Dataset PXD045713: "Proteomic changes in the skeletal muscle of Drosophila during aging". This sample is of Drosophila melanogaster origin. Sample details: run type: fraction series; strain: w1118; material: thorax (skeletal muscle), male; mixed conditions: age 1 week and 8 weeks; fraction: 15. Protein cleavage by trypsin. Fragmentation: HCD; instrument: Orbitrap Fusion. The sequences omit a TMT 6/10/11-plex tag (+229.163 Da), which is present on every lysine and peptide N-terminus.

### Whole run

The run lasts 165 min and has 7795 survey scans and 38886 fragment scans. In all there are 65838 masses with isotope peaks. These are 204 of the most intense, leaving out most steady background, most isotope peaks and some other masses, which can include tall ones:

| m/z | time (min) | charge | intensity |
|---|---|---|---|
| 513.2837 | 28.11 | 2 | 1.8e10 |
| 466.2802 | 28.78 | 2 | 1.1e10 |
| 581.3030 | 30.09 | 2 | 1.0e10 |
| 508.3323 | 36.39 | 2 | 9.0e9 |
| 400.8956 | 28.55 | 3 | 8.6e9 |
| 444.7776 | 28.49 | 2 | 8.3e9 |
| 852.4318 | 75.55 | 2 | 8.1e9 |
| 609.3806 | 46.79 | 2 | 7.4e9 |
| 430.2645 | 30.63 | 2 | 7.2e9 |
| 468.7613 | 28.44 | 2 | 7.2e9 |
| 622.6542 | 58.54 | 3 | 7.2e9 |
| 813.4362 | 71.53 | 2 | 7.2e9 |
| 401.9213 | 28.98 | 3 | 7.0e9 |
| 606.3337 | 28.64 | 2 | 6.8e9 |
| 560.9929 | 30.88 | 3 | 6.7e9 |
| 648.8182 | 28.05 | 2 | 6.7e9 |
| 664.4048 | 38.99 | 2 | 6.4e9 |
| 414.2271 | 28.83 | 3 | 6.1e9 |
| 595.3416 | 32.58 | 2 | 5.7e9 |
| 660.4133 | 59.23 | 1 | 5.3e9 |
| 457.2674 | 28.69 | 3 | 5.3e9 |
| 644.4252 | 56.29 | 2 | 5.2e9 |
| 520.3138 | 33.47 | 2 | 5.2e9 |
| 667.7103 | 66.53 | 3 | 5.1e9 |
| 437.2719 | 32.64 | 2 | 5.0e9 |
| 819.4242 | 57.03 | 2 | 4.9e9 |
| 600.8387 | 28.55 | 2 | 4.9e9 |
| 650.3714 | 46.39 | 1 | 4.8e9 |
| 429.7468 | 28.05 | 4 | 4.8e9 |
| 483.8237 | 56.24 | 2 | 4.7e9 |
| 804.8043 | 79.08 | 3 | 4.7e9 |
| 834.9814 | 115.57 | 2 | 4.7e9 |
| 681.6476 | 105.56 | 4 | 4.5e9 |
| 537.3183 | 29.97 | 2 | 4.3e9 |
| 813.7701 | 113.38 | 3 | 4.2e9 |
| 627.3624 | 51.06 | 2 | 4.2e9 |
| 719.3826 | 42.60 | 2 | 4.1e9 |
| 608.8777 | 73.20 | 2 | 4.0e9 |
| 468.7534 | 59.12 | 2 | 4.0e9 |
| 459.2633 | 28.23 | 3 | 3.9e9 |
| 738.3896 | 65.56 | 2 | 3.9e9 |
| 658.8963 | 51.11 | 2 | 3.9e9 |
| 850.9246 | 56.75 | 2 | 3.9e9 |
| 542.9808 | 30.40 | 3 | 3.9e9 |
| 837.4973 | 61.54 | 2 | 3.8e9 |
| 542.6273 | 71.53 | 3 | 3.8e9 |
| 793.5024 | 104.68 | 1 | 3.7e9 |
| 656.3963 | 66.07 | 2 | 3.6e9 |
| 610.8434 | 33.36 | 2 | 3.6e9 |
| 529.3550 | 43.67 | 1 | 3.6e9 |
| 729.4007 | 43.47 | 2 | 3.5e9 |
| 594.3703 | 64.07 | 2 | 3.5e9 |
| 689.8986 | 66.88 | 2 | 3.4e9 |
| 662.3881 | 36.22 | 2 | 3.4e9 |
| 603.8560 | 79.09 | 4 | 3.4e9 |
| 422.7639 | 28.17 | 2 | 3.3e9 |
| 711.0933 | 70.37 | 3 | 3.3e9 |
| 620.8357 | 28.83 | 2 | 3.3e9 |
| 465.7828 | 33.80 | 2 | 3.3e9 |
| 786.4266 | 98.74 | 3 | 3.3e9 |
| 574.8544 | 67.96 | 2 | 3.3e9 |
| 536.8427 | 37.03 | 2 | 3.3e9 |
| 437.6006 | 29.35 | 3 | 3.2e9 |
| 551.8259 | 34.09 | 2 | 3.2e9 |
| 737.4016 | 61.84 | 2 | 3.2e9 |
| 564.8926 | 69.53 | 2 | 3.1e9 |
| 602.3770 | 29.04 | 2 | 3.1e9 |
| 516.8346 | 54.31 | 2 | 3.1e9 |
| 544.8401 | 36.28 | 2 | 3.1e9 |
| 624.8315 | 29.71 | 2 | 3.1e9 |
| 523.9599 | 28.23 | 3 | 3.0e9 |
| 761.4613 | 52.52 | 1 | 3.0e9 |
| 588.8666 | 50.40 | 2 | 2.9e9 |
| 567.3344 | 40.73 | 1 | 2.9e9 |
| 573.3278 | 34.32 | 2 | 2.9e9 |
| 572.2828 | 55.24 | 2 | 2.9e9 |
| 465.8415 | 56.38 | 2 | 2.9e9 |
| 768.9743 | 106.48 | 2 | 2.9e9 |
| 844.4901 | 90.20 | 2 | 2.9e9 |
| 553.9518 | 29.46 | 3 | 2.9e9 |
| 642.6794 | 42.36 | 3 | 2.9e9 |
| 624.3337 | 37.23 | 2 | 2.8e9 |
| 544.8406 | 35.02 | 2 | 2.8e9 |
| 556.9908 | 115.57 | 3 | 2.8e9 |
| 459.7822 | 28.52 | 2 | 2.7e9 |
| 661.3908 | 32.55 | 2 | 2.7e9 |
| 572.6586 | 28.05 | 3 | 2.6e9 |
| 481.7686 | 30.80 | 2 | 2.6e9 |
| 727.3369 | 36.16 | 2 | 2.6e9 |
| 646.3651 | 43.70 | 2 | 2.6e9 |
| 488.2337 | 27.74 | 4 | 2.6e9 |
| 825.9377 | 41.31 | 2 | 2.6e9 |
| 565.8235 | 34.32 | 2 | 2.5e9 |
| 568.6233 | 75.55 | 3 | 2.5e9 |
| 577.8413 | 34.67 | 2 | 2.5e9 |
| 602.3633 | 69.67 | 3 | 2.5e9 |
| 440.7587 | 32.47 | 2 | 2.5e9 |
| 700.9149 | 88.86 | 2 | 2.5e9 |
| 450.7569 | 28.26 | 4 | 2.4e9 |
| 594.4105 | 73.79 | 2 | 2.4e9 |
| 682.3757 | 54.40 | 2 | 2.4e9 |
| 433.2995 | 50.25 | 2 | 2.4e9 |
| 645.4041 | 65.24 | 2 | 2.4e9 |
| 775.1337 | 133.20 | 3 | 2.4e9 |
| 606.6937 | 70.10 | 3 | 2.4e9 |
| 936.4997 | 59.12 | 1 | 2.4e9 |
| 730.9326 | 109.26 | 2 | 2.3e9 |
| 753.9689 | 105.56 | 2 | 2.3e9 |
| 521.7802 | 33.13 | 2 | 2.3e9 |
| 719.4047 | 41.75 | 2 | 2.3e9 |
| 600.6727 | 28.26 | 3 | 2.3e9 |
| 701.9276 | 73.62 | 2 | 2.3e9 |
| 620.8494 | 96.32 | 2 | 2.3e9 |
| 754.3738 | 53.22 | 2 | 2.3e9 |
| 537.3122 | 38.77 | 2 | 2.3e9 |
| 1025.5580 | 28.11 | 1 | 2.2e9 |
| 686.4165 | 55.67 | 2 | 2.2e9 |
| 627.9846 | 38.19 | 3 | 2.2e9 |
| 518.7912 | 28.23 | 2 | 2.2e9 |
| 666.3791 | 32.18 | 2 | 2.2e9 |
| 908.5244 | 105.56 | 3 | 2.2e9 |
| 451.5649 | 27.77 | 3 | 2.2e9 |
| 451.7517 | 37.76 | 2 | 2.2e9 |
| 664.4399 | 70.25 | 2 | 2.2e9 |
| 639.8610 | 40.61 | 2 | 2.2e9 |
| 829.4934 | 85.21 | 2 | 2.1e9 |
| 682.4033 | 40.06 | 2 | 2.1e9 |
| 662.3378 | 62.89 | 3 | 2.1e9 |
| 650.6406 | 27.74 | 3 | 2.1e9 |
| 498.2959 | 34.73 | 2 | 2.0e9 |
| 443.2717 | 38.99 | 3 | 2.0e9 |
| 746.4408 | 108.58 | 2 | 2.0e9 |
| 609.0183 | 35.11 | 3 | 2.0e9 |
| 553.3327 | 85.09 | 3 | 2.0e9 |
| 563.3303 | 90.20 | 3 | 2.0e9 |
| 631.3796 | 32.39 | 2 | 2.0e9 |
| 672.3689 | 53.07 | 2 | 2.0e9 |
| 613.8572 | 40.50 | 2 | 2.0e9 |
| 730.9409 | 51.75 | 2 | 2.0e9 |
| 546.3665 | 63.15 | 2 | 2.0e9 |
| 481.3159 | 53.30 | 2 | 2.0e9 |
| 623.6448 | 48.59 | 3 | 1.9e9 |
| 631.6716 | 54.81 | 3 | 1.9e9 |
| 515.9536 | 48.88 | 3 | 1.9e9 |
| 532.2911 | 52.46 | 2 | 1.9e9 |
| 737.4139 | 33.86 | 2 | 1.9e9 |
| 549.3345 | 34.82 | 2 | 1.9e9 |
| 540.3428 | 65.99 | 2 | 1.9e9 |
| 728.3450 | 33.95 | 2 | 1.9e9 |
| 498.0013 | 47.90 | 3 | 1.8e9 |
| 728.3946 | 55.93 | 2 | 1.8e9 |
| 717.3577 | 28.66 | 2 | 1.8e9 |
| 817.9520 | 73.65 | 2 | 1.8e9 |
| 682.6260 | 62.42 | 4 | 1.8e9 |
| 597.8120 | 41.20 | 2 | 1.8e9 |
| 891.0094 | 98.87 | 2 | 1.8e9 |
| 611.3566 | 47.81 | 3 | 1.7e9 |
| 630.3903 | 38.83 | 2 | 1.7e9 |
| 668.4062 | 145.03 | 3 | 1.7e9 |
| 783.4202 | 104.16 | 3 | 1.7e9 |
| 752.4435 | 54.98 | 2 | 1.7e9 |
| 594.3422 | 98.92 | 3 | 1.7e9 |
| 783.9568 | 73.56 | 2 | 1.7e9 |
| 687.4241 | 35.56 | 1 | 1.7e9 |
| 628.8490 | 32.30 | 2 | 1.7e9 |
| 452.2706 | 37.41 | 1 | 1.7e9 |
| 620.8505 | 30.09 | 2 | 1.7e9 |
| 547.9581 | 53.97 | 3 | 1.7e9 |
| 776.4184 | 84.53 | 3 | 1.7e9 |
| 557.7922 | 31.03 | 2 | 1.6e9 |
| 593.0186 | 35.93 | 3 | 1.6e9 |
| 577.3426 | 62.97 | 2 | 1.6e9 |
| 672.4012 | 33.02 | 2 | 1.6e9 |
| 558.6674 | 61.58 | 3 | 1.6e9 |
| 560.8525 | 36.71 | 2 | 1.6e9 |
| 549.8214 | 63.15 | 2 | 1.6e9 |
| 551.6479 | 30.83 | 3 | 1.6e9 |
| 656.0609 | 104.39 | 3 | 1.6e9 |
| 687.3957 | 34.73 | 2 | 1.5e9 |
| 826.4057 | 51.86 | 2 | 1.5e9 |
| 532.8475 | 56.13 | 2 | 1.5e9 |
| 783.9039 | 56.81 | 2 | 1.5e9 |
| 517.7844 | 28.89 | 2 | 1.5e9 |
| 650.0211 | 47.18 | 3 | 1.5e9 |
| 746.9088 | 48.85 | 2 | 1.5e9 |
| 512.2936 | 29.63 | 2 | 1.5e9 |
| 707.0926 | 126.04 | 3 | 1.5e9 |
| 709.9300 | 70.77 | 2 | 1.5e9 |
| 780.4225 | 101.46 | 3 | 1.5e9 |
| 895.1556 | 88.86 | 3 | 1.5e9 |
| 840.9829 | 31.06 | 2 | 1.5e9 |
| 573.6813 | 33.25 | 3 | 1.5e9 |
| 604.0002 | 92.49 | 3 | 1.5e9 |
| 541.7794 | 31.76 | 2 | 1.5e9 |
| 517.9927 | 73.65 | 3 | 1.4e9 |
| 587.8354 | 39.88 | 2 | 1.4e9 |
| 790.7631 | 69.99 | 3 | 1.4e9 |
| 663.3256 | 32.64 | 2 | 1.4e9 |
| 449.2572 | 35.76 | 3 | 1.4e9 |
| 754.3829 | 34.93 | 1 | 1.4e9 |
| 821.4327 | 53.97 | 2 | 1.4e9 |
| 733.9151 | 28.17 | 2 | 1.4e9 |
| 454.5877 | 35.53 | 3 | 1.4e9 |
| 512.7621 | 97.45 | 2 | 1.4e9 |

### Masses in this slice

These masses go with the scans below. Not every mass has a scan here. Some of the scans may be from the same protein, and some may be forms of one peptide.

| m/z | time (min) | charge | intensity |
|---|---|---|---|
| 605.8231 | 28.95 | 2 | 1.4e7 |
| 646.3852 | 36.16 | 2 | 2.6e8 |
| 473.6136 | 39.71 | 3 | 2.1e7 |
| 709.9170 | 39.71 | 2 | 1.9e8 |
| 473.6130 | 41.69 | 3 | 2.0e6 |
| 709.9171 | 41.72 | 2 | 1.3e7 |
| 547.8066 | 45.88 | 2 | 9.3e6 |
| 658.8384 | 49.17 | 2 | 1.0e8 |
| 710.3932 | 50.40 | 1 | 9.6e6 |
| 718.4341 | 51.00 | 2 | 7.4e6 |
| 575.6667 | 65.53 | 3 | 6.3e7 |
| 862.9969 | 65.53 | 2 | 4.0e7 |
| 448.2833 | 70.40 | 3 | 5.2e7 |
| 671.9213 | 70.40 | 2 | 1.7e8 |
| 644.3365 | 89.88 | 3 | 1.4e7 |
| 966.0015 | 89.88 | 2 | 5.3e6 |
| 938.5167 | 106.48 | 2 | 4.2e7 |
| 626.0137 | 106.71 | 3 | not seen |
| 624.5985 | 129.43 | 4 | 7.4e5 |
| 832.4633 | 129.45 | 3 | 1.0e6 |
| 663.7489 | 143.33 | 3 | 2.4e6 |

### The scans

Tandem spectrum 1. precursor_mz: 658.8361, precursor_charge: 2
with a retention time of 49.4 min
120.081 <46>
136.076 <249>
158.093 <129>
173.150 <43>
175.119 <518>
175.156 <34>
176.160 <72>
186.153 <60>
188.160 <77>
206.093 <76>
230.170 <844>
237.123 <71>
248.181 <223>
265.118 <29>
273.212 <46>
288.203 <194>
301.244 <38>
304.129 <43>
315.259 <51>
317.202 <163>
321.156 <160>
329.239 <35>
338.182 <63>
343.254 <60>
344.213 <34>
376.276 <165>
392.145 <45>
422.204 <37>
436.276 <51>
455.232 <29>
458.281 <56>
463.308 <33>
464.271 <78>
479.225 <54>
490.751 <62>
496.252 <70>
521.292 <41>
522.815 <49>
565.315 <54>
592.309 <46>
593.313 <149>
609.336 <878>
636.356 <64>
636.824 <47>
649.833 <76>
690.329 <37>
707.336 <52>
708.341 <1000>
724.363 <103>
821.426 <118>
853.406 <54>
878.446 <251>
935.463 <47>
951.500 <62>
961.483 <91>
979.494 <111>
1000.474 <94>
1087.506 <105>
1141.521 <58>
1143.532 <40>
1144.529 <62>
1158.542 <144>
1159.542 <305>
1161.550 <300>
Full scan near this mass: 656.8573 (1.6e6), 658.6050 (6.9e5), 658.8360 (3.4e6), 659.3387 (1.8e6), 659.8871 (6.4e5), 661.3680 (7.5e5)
Proposed peptides:
#1 SFEDIGTYR - high, 99%
Protein: Ras-like protein 1 (Ras85D, P08646)
Peak labels: 120.081 (immonium F); 136.076 (immonium Y); 158.093 (y1-NH3); 175.119 (y1); 230.170 (whole tag); 237.123 (int TY-CO); 265.118 (int TY); 317.202 (b1); 321.156 (y2-NH3); 338.182 (y2); 392.145 (int FED); 422.204 (y3-NH3); 436.276 (a2); 464.271 (b2); 479.225 (y4-NH3); 496.252 (y4); 565.315 (a3); 592.309 (y5-NH3); 593.313 (b3); 609.336 (y5); 649.833 (precursor-H2O^2); 690.329 (b4-H2O); 707.336 (y6-NH3); 708.341 (b4); 724.363 (y6); 821.426 (b5); 853.406 (y7); 878.446 (b6); 951.500 (a7); 961.483 (b7-H2O); 979.494 (b7); 1000.474 (y8)

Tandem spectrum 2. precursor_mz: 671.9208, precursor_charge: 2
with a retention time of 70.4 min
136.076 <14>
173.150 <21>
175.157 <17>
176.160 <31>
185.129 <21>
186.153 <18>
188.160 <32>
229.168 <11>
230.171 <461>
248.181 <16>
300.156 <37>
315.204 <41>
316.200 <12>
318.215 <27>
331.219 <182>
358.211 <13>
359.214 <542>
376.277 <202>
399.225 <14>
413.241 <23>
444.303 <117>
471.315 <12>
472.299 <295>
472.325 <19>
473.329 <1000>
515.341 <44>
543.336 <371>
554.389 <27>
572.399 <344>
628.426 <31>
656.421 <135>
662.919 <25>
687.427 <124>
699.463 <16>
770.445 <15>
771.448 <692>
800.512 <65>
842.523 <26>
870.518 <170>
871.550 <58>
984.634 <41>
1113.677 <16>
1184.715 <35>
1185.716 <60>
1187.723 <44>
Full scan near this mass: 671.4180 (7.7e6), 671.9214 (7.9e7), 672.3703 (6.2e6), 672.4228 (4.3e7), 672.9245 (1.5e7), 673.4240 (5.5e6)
Proposed peptides:
#1 EIAIDVPK - high, 99%
Protein: SD03319p (Stoml2, Q8T3K9)
Peak labels: 185.129 (int IA); 230.171 (whole tag); 300.156 (int AID); 331.219 (a1); 359.214 (b1); 376.277 (y1); 399.225 (int AIDV); 413.241 (int IAID); 444.303 (a2); 472.299 (b2); 473.329 (y2); 515.341 (a3); 543.336 (b3); 554.389 (y3-H2O); 572.399 (y3); 628.426 (a4); 656.421 (b4); 662.919 (precursor-H2O^2); 687.427 (y4); 771.448 (b5); 800.512 (y5); 842.523 (a6); 870.518 (b6); 871.550 (y6); 984.634 (y7)

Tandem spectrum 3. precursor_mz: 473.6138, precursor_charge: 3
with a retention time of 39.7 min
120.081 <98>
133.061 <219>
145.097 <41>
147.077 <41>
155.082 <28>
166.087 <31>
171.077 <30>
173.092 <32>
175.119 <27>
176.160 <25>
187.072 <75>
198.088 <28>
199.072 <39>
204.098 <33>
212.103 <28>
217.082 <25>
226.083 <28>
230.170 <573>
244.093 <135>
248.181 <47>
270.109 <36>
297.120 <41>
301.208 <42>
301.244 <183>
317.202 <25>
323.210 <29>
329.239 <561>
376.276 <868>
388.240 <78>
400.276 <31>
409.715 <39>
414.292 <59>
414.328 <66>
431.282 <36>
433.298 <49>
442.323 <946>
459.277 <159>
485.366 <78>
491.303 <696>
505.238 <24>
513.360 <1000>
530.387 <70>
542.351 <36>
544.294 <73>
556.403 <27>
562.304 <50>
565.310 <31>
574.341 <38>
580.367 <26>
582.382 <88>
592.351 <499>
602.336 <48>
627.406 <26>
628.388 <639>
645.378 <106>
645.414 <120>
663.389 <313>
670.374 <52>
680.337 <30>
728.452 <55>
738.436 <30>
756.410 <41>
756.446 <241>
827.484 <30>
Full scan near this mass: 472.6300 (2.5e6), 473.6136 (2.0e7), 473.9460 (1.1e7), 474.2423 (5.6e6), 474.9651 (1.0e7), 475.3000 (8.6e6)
Proposed peptides:
#1 VLADQATDK - high, 99%
Protein: Dihydrolipoyl dehydrogenase (Dld, Q9VVL7)
Peak labels: 145.097 (int AT-CO); 155.082 (int AT-H2O); 173.092 (int AT); 187.072 (int AD); 199.072 (int TD-H2O); 217.082 (int TD); 230.170 (whole tag); 244.093 (int DQ); 301.244 (a1); 329.239 (b1); 376.276 (y1); 414.328 (a2); 442.323 (b2); 485.366 (a3); 491.303 (y2); 513.360 (b3); 574.341 (y3-H2O); 592.351 (y3); 628.388 (b4); 645.378 (y4-H2O); 663.389 (y4); 728.452 (a5); 738.436 (b5-H2O); 756.446 (b5); 827.484 (b6)

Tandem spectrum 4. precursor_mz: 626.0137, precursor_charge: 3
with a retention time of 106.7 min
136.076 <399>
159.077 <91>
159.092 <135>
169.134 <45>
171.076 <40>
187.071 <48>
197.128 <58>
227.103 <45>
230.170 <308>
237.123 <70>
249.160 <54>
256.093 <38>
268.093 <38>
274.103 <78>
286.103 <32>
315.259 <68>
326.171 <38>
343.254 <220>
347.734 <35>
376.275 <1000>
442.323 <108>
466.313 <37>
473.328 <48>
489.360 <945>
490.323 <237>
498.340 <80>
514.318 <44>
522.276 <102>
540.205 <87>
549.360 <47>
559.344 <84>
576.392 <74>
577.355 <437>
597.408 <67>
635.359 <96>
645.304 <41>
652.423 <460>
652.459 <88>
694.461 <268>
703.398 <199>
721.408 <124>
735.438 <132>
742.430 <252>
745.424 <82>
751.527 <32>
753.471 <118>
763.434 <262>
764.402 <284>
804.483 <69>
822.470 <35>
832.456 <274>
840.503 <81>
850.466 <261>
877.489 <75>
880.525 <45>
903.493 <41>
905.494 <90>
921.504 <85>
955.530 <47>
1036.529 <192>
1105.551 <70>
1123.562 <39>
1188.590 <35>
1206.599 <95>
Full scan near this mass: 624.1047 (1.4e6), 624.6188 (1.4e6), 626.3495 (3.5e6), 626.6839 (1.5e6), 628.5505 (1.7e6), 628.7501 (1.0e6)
Proposed peptides:
#1 LFSWSADSTYIK - high, 99%
Protein: Cytoplasmic aconitate hydratase (C7LA95)
Peak labels: 136.076 (immonium Y); 159.077 (int SA); 159.092 (immonium W); 187.071 (int AD); 230.170 (whole tag); 256.093 (int SAD-H2O); 274.103 (int SAD); 315.259 (a1); 343.254 (b1); 376.275 (y1); 489.360 (y2); 490.323 (b2); 549.360 (a3); 559.344 (b3-H2O); 577.355 (b3); 652.423 (y3); 735.438 (a4); 745.424 (b4-H2O); 753.471 (y4); 763.434 (b4); 822.470 (a5); 832.456 (b5-H2O); 840.503 (y5); 850.466 (b5); 903.493 (b6-H2O); 921.504 (b6); 955.530 (y6); 1036.529 (b7); 1105.551 (b8-H2O); 1123.562 (b8); 1206.599 (b9-H2O)

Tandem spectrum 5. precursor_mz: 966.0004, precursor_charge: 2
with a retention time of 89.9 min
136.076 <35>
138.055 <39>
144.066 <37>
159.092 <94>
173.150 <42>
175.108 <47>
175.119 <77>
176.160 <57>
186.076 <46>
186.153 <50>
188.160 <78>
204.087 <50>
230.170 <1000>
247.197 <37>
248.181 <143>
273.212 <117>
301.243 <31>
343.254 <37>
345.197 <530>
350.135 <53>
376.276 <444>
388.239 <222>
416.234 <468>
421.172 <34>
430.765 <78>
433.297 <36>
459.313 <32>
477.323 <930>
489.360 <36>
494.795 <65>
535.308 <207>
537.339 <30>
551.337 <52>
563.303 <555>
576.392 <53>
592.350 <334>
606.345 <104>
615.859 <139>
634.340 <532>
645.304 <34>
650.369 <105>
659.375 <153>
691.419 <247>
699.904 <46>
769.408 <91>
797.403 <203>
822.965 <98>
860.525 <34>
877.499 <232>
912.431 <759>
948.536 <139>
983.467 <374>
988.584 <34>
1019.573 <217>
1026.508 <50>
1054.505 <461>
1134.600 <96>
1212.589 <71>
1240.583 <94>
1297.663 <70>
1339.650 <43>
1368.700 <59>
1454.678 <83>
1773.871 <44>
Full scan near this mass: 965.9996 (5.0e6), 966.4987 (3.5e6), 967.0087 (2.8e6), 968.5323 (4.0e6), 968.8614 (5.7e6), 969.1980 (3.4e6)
Proposed peptides:
#1 DAFAYDAAWVDTK - high, 99%
Protein: COP9 signalosome complex subunit 1b (CSN1b, Q9VVU5)
Peak labels: 136.076 (immonium Y); 159.092 (immonium W); 230.170 (whole tag); 345.197 (b1); 350.135 (int AYD); 376.276 (y1); 388.239 (a2); 416.234 (b2); 421.172 (int AYDA); 459.313 (y2-H2O); 477.323 (y2); 535.308 (a3); 563.303 (b3); 592.350 (y3); 606.345 (a4); 634.340 (b4); 691.419 (y4); 769.408 (a5); 797.403 (b5); 877.499 (y5); 912.431 (b6); 948.536 (y6); 983.467 (b7); 1019.573 (y7); 1026.508 (a8); 1054.505 (b8); 1134.600 (y8); 1212.589 (a9); 1240.583 (b9); 1297.663 (y9); 1339.650 (b10); 1368.700 (y10); 1454.678 (b11)

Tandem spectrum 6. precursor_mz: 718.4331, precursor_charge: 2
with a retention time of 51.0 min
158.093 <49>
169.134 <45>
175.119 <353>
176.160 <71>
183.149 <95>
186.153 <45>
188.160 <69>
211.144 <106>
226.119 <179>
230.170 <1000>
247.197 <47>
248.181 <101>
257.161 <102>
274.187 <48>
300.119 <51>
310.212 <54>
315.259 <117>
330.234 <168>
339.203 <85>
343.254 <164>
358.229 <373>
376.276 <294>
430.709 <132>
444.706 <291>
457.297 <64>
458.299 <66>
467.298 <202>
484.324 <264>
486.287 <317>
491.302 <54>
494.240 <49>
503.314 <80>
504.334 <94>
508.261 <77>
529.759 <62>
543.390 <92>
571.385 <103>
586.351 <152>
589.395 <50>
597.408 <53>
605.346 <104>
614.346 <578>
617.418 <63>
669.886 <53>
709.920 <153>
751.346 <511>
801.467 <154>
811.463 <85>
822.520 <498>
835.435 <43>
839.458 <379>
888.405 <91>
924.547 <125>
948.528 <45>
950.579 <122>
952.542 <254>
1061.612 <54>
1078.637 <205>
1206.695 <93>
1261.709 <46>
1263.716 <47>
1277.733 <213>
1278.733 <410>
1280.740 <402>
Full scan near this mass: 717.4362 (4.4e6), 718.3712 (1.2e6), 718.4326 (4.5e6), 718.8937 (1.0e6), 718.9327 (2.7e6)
Proposed peptides:
#1 QQQPQIPIVR - high, 99%
Protein: CG2555-PA (CG2555, C0MLW1)
Peak labels: 158.093 (y1-NH3); 175.119 (y1); 183.149 (int IP-CO); 211.144 (int IP); 226.119 (int QP); 230.170 (whole tag); 257.161 (y2-NH3); 274.187 (y2); 310.212 (int PIV); 330.234 (a1); 339.203 (int PQI); 358.229 (b1); 467.298 (y4-NH3); 484.324 (y4); 486.287 (b2); 586.351 (a3); 597.408 (y5); 614.346 (b3); 709.920 (precursor-NH3^2); 811.463 (a5); 822.520 (y7); 839.458 (b5); 924.547 (a6); 950.579 (y8); 952.542 (b6); 1061.612 (y9-NH3); 1078.637 (y9)
Probable second peptide in the scan: YDAGDHVAM[Oxidation]FPVNDK [z=3] - 376.276 (y1); 491.302 (y2); 508.261 (b2); 605.346 (y3); 751.346 (b5); 801.467 (y5); 888.405 (b6)

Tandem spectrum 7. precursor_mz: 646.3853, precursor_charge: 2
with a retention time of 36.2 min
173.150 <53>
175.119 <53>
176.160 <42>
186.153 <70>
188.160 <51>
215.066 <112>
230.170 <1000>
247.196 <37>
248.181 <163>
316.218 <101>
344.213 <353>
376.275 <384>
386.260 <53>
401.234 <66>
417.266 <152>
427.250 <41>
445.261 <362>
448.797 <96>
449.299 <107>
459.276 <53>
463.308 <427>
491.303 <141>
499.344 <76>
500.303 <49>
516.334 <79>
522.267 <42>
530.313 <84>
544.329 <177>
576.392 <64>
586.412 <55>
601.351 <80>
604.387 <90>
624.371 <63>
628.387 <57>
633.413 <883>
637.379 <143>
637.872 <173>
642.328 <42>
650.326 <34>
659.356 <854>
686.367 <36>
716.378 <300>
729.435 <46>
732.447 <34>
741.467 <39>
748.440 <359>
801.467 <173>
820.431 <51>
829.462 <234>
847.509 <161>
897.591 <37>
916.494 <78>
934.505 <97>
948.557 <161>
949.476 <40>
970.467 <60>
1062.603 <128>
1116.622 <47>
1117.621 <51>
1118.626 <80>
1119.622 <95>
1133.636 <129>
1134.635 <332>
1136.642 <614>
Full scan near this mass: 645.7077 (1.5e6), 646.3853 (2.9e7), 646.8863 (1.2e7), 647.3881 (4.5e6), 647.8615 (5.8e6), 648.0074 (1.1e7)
Proposed peptides:
#1 NTVDGISK - high, 99%
Protein: Otopetrin-like a, isoform C (OtopLa, E1JJE6)
Peak labels: 230.170 (whole tag); 316.218 (a1); 344.213 (b1); 376.275 (y1); 417.266 (a2); 427.250 (b2-H2O); 445.261 (b2); 463.308 (y2); 516.334 (a3); 544.329 (b3); 576.392 (y3); 633.413 (y4); 637.379 (precursor-H2O^2); 637.872 (precursor-NH3^2); 642.328 (b4-NH3); 659.356 (b4); 716.378 (b5); 748.440 (y5); 801.467 (a6); 829.462 (b6); 847.509 (y6); 916.494 (b7); 948.557 (y7)

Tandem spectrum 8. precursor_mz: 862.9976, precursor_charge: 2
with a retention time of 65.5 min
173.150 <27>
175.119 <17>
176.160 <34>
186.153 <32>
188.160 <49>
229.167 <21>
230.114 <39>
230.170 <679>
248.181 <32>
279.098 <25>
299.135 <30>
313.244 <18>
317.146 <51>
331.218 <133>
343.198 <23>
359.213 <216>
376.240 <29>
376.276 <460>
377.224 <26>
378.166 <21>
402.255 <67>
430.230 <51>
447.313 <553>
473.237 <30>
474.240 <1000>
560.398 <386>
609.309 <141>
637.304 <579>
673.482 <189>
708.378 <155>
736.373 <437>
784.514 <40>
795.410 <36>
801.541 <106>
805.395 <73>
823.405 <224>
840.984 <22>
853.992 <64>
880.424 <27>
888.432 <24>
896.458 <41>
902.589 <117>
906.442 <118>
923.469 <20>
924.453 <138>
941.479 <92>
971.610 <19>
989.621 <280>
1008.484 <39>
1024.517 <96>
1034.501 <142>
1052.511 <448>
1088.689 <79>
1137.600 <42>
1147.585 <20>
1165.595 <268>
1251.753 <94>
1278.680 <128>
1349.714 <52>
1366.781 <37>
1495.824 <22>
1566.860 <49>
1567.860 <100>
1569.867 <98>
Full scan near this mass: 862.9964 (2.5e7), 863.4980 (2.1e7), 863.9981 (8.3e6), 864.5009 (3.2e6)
Proposed peptides:
#1 EDYVSTQIIAK - high, 99%
Protein: GH11341p (Rpn5, Q9V3Z4)
Peak labels: 230.114 (int TQ); 230.170 (whole tag); 279.098 (int DY); 299.135 (int STQ-H2O); 317.146 (int STQ); 331.218 (a1); 343.198 (int TQI); 359.213 (b1); 376.276 (y1); 378.166 (int DYV); 430.230 (int STQI); 447.313 (y2); 474.240 (b2); 560.398 (y3); 609.309 (a3); 637.304 (b3); 673.482 (y4); 708.378 (a4); 736.373 (b4); 784.514 (y5-NH3); 795.410 (a5); 801.541 (y5); 805.395 (b5-H2O); 823.405 (b5); 853.992 (precursor-H2O^2); 896.458 (a6); 902.589 (y6); 906.442 (b6-H2O); 924.453 (b6); 971.610 (y7-H2O); 989.621 (y7); 1024.517 (a7); 1034.501 (b7-H2O); 1052.511 (b7); 1088.689 (y8); 1137.600 (a8); 1147.585 (b8-H2O); 1165.595 (b8); 1251.753 (y9); 1278.680 (b9); 1349.714 (b10); 1366.781 (y10)

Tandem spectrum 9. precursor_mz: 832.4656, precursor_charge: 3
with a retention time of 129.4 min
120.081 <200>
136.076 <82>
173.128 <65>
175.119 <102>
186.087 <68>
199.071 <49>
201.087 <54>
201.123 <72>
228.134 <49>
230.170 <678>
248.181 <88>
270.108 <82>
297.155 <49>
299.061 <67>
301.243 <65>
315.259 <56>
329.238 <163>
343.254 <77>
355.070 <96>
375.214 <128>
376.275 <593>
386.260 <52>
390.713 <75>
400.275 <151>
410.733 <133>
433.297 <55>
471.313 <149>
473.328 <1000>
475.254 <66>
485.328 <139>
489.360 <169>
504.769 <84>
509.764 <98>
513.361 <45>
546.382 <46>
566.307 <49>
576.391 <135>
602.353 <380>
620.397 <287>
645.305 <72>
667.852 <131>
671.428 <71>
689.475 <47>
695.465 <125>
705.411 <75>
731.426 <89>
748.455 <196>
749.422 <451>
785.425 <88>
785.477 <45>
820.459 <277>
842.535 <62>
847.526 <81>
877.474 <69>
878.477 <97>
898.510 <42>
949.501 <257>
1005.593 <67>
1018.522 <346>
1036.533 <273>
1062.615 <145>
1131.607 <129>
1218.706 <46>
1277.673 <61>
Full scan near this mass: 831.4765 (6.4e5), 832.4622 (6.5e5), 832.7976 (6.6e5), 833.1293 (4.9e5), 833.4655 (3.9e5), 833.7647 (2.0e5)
Proposed peptides:
#1 VAAMFAESIQGVGGTVQFPK - high, 99%
Protein: Alanine--glyoxylate aminotransferase 2, mitochondrial (Dmel\CG11241, A8E6R2)
Peak labels: 120.081 (immonium F); 173.128 (int SI-CO); 186.087 (int QG); 201.087 (int AE); 201.123 (int SI); 228.134 (int VQ); 230.170 (whole tag); 301.243 (a1); 329.238 (b1); 376.275 (y1); 400.275 (b2); 471.313 (b3); 473.328 (y2); 602.353 (b4); 620.397 (y3); 731.426 (y4-NH3); 748.455 (y4); 749.422 (b5); 820.459 (b6); 847.526 (y5); 949.501 (b7); 1005.593 (y7); 1018.522 (b8-H2O); 1036.533 (b8); 1062.615 (y8); 1131.607 (b9-H2O); 1218.706 (y10); 1277.673 (b10)

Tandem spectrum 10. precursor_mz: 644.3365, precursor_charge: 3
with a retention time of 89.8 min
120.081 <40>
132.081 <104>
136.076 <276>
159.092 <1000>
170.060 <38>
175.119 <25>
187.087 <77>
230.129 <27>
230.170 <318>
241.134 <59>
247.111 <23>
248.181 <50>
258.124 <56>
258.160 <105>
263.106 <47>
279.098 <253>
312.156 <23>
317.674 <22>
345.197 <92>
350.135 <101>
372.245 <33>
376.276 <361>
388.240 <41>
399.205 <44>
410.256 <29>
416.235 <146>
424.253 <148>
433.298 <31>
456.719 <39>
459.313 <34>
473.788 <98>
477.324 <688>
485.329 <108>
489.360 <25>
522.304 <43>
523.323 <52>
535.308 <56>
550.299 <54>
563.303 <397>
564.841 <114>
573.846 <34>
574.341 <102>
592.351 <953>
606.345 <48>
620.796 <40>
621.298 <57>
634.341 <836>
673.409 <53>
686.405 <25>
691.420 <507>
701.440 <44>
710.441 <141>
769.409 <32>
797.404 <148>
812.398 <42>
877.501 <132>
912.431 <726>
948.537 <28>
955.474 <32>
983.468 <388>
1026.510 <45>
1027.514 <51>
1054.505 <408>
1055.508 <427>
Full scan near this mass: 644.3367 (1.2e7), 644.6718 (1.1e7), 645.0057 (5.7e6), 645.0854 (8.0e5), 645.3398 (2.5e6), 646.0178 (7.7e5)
The same neutral mass as scan 5, at another charge and at about the same time. Recurring here: scan 5's b7, b8, y1, y2, y3, y4, y5 and y6.
Proposed peptides:
#1 DAFAYDAAWVDTK - high, 99%
Protein: COP9 signalosome complex subunit 1b (CSN1b, Q9VVU5)
Peak labels: 120.081 (immonium F); 136.076 (immonium Y); 159.092 (immonium W); 230.129 (int AW-CO); 230.170 (whole tag); 258.124 (int AW); 279.098 (int YD); 345.197 (b1); 350.135 (int AYD); 376.276 (y1); 388.240 (a2); 416.235 (b2); 459.313 (y2-H2O); 477.324 (y2); 535.308 (a3); 563.303 (b3); 574.341 (y3-H2O); 592.351 (y3); 606.345 (a4); 634.341 (b4); 673.409 (y4-H2O); 691.420 (y4); 769.409 (a5); 797.404 (b5); 877.501 (y5); 912.431 (b6); 948.537 (y6); 955.474 (a7); 983.468 (b7); 1026.510 (a8); 1027.514 (a8 M+1); 1054.505 (b8); 1055.508 (b8 M+1)

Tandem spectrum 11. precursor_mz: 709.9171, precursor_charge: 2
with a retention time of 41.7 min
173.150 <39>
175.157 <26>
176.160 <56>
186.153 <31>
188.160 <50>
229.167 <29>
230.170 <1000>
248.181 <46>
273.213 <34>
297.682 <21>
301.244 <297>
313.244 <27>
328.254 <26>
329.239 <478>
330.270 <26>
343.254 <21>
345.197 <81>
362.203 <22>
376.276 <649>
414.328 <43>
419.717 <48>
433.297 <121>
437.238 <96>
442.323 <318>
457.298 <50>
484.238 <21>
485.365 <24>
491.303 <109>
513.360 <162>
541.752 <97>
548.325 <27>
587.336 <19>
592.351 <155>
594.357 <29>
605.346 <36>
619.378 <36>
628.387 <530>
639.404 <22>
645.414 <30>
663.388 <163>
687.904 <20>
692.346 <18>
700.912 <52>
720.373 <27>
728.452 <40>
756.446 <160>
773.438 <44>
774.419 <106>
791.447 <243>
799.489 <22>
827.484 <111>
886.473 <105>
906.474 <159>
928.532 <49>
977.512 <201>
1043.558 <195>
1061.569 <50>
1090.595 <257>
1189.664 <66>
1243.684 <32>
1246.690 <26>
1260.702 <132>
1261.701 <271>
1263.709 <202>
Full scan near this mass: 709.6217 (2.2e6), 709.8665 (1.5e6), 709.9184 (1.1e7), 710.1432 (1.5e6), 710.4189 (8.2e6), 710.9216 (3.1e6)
Same neutral mass as scan 3, at another charge, but 2 min later. Shared peaks include that scan's b3, b4, b5, b6, y1, y2, y3 and y4.
Proposed peptides:
#1 VLADQATDK - high, 99%
Protein: Dihydrolipoyl dehydrogenase (Dld, Q9VVL7)
Peak labels: 230.170 (whole tag); 301.244 (a1); 329.239 (b1); 376.276 (y1); 414.328 (a2); 442.323 (b2); 485.365 (a3); 491.303 (y2); 513.360 (b3); 592.351 (y3); 628.387 (b4); 663.388 (y4); 700.912 (precursor-H2O^2); 728.452 (a5); 756.446 (b5); 773.438 (y5-H2O); 774.419 (y5-NH3); 791.447 (y5); 799.489 (a6); 827.484 (b6); 906.474 (y6); 928.532 (b7); 977.512 (y7); 1043.558 (b8); 1090.595 (y8)

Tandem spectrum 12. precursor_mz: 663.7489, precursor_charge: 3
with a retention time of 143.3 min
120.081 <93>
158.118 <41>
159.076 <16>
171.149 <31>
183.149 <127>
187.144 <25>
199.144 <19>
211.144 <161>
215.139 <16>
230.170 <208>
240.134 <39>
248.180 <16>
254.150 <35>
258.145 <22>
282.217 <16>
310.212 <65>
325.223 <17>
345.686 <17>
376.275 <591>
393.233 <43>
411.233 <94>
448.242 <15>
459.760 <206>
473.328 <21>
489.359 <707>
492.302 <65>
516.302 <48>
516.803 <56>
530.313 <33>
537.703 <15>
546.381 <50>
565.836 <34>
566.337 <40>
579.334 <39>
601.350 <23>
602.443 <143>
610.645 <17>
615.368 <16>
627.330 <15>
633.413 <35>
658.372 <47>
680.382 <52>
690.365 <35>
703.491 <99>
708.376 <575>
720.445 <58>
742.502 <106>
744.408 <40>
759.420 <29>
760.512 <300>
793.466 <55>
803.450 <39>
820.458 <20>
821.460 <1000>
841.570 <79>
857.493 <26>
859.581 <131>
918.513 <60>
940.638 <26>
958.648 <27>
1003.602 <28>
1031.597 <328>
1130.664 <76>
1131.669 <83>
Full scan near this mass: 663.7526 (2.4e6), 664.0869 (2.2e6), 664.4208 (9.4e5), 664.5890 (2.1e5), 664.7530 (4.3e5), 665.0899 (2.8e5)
Proposed peptides:
#1 YVSELPLVVGTLLK - high, 99%
Protein: Uncharacterized protein (Dmel\CG4554, Q9W246)
Peak labels: 159.076 (int GT); 171.149 (int VV-CO); 183.149 (int LP-CO); 187.144 (int TL-CO); 199.144 (int VV); 211.144 (int LP); 215.139 (int TL); 230.170 (whole tag); 240.134 (int VGT-H2O); 258.145 (int VGT); 310.212 (int PLV); 376.275 (y1); 393.233 (b1); 489.359 (y2); 492.302 (b2); 579.334 (b3); 602.443 (y3); 680.382 (a4); 690.365 (b4-H2O); 703.491 (y4); 708.376 (b4); 742.502 (y5-H2O); 760.512 (y5); 793.466 (a5); 803.450 (b5-H2O); 821.460 (b5); 841.570 (y6-H2O); 859.581 (y6); 918.513 (b6); 940.638 (y7-H2O); 958.648 (y7); 1003.602 (a7); 1031.597 (b7); 1130.664 (b8); 1131.669 (b8 M+1)

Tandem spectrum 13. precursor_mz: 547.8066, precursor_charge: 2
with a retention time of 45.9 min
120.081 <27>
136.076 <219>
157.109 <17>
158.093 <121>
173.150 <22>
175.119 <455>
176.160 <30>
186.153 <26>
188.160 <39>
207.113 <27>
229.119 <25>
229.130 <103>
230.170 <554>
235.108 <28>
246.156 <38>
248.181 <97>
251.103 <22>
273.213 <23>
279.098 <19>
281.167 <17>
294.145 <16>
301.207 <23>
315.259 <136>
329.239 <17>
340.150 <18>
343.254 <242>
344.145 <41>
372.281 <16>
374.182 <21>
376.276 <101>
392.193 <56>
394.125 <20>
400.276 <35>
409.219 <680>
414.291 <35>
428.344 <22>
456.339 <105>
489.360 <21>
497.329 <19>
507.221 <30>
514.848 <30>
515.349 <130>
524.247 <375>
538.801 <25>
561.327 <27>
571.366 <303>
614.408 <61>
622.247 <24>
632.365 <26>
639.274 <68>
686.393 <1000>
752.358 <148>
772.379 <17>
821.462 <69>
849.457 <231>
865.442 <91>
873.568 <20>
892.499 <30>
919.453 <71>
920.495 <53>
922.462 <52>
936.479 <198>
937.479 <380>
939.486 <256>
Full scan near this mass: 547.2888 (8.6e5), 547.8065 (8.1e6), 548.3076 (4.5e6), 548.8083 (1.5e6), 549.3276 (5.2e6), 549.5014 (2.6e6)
Proposed peptides:
#1 LIDDYAR - high, 99%
Protein: LD44813p (Dmel\CG17260, Q9VQL2)
Peak labels: 136.076 (immonium Y); 157.109 (y1-H2O); 158.093 (y1-NH3); 175.119 (y1); 207.113 (int YA-CO); 229.119 (int ID); 229.130 (y2-NH3); 230.170 (whole tag); 235.108 (int YA); 246.156 (y2); 251.103 (int DY-CO); 279.098 (int DY); 315.259 (a1); 343.254 (b1); 344.145 (int IDD); 392.193 (y3-NH3); 394.125 (int DDY); 409.219 (y3); 428.344 (a2); 456.339 (b2); 507.221 (y4-NH3); 524.247 (y4); 538.801 (precursor-H2O^2); 571.366 (b3); 622.247 (y5-NH3); 639.274 (y5); 686.393 (b4); 752.358 (y6); 821.462 (a5); 849.457 (b5); 892.499 (a6); 920.495 (b6)

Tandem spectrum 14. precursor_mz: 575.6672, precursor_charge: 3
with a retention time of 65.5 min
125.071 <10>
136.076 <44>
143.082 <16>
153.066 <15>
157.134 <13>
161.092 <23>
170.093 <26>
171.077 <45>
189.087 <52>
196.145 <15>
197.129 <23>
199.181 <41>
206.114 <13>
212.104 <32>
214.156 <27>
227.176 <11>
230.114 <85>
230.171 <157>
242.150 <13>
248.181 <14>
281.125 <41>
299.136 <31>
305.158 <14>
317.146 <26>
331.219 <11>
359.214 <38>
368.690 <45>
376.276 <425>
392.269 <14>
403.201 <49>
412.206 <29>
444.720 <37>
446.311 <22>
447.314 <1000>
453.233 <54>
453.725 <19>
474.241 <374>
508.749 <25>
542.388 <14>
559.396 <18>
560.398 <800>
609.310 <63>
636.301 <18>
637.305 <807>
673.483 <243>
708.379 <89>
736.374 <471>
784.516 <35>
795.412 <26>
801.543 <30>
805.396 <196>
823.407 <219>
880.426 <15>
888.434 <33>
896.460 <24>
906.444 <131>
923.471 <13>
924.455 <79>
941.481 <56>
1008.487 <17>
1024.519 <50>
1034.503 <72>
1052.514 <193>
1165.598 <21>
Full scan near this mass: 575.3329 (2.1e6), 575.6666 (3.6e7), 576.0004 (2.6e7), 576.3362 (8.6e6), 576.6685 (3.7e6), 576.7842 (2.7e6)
Same neutral mass as scan 8, at another charge and at about the same time. Recurring here: scan 8's b6, b7, b8, y1, y2, y3, y4 and y5.
Proposed peptides:
#1 EDYVSTQIIAK - high, 99%
Protein: GH11341p (Rpn5, Q9V3Z4)
Peak labels: 136.076 (immonium Y); 161.092 (int ST-CO); 171.077 (int ST-H2O); 189.087 (int ST); 199.181 (int II-CO); 212.104 (int TQ-H2O); 214.156 (int QI-CO); 227.176 (int II); 230.114 (int TQ); 230.171 (whole tag); 242.150 (int QI); 299.136 (int STQ-H2O); 317.146 (int STQ); 331.219 (a1); 359.214 (b1); 376.276 (y1); 447.314 (y2); 474.241 (b2); 542.388 (y3-H2O); 560.398 (y3); 609.310 (a3); 637.305 (b3); 673.483 (y4); 708.379 (a4); 736.374 (b4); 784.516 (y5-NH3); 795.412 (a5); 801.543 (y5); 805.396 (b5-H2O); 823.407 (b5); 896.460 (a6); 906.444 (b6-H2O); 924.455 (b6); 1024.519 (a7); 1034.503 (b7-H2O); 1052.514 (b7); 1165.598 (b8)

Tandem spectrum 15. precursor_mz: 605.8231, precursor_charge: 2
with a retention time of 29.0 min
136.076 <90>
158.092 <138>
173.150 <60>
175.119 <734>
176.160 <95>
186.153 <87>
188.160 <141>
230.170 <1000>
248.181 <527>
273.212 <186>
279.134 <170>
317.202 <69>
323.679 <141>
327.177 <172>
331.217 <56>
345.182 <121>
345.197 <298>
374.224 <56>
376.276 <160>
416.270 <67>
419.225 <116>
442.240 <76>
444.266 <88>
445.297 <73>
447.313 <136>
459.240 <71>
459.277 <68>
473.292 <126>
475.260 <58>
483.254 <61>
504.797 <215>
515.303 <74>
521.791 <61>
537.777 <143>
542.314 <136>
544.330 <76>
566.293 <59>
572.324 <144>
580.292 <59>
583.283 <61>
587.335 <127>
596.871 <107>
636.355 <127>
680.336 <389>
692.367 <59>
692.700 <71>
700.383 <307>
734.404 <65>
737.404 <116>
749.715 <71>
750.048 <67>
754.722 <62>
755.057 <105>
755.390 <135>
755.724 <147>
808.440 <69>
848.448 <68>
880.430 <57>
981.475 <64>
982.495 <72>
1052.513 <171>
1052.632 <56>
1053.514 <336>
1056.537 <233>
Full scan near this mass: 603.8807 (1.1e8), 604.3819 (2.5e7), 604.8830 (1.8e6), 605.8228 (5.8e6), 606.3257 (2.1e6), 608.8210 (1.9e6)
Proposed peptides:
#1 TQAGFNTSR - high, 98%
Protein: Protein mahjong (mahj, Q9W2F2)
Peak labels: 158.092 (y1-NH3); 175.119 (y1); 230.170 (whole tag); 331.217 (b1); 459.277 (b2); 587.335 (b4); 734.404 (b5); 848.448 (b6); 880.430 (y8)

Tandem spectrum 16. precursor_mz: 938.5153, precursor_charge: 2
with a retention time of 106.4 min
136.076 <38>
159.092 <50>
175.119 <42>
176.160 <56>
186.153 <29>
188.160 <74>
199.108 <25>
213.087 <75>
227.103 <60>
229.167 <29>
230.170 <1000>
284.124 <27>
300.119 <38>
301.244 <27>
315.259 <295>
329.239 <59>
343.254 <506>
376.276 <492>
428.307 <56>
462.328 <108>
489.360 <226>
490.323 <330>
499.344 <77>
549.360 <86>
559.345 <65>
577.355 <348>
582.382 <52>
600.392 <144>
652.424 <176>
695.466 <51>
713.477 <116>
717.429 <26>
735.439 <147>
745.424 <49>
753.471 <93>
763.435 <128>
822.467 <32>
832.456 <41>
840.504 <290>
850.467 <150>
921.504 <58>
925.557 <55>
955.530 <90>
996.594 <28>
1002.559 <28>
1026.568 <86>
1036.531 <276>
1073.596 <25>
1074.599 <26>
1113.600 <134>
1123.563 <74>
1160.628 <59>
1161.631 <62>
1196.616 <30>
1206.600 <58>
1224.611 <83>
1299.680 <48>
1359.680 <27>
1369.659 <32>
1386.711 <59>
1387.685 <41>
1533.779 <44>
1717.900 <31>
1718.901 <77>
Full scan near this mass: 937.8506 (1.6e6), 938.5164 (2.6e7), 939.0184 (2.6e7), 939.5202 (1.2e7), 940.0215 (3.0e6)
The same neutral mass as scan 4, in a different charge state and at about the same time. Recurring here: that scan's b7, b8, y1, y2, y3, y4, y5 and y6.
Proposed peptides:
#1 LFSWSADSTYIK - high, 99%
Protein: Cytoplasmic aconitate hydratase (C7LA95)
Peak labels: 136.076 (immonium Y); 159.092 (immonium W); 230.170 (whole tag); 315.259 (a1); 343.254 (b1); 376.276 (y1); 462.328 (a2); 489.360 (y2); 490.323 (b2); 549.360 (a3); 559.345 (b3-H2O); 577.355 (b3); 652.424 (y3); 735.439 (a4); 745.424 (b4-H2O); 753.471 (y4); 763.435 (b4); 822.467 (a5); 832.456 (b5-H2O); 840.504 (y5); 850.467 (b5); 921.504 (b6); 955.530 (y6); 1026.568 (y7); 1036.531 (b7); 1113.600 (y8); 1123.563 (b8); 1196.616 (a9); 1206.600 (b9-H2O); 1224.611 (b9); 1299.680 (y9); 1359.680 (a10); 1369.659 (b10-H2O); 1386.711 (y10); 1387.685 (b10); 1533.779 (y11)

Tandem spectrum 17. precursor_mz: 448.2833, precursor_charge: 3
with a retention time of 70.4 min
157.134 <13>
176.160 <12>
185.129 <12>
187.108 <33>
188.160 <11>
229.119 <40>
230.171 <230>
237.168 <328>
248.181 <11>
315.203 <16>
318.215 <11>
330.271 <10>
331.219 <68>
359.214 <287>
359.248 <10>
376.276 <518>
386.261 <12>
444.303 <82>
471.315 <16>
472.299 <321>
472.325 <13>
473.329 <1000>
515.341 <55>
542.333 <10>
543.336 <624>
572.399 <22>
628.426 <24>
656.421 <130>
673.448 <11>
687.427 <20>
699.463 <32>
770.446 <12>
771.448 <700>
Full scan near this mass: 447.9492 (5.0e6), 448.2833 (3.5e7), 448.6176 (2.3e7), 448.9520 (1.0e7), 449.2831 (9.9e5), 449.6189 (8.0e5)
Same neutral mass as scan 2, at another charge and at about the same time. Recurring here: scan 2's b2, b3, b4, b5, y1, y2, y3 and y4.
Proposed peptides:
#1 EIAIDVPK - high, 99%
Protein: SD03319p (Stoml2, Q8T3K9)
Peak labels: 157.134 (int IA-CO); 185.129 (int IA); 229.119 (int ID); 230.171 (whole tag); 237.168 (y2^2); 331.219 (a1); 359.214 (b1); 359.248 (y1-NH3); 376.276 (y1); 444.303 (a2); 472.299 (b2); 473.329 (y2); 515.341 (a3); 543.336 (b3); 572.399 (y3); 628.426 (a4); 656.421 (b4); 687.427 (y4); 771.448 (b5)

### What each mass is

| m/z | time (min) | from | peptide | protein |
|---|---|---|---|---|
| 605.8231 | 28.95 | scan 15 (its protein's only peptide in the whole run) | TQAGFNTSR | mahj (rests on one peptide) |
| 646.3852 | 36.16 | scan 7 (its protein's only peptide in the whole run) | NTVDGISK | OtopLa (rests on one peptide) |
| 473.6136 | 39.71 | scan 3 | VLADQATDK | Dld |
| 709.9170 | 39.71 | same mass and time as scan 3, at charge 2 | VLADQATDK | Dld |
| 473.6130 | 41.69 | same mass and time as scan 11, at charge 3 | VLADQATDK | Dld |
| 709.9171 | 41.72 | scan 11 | VLADQATDK | Dld |
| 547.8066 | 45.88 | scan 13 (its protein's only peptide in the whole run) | LIDDYAR | LD44813p (Q9VQL2) (rests on one peptide) |
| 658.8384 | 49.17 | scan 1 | SFEDIGTYR | Ras85D |
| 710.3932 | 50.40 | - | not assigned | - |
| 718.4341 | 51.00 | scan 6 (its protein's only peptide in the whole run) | QQQPQIPIVR | CG2555-PA (C0MLW1) (rests on one peptide) |
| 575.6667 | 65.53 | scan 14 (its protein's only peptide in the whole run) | EDYVSTQIIAK | Rpn5 (rests on one peptide) |
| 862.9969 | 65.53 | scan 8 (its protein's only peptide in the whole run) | EDYVSTQIIAK | Rpn5 (rests on one peptide) |
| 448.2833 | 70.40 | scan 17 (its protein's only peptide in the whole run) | EIAIDVPK | Stoml2 (rests on one peptide) |
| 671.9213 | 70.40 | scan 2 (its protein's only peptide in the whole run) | EIAIDVPK | Stoml2 (rests on one peptide) |
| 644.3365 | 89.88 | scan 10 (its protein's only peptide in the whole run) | DAFAYDAAWVDTK | CSN1b (rests on one peptide) |
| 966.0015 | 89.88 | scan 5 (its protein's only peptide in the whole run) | DAFAYDAAWVDTK | CSN1b (rests on one peptide) |
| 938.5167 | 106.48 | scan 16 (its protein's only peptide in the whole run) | LFSWSADSTYIK | Cytoplasmic aconitate hydratase (C7LA95) (rests on one peptide) |
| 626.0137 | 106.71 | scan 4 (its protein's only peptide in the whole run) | LFSWSADSTYIK | Cytoplasmic aconitate hydratase (C7LA95) (rests on one peptide) |
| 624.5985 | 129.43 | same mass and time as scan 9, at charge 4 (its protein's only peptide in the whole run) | VAAMFAESIQGVGGTVQFPK | Alanine--glyoxylate aminotransferase 2, mitochondrial (A8E6R2) (rests on one peptide) |
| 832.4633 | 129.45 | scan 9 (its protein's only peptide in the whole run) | VAAMFAESIQGVGGTVQFPK | Alanine--glyoxylate aminotransferase 2, mitochondrial (A8E6R2) (rests on one peptide) |
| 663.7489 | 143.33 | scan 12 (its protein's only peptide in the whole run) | YVSELPLVVGTLLK | Uncharacterized protein (Q9W246) (rests on one peptide) |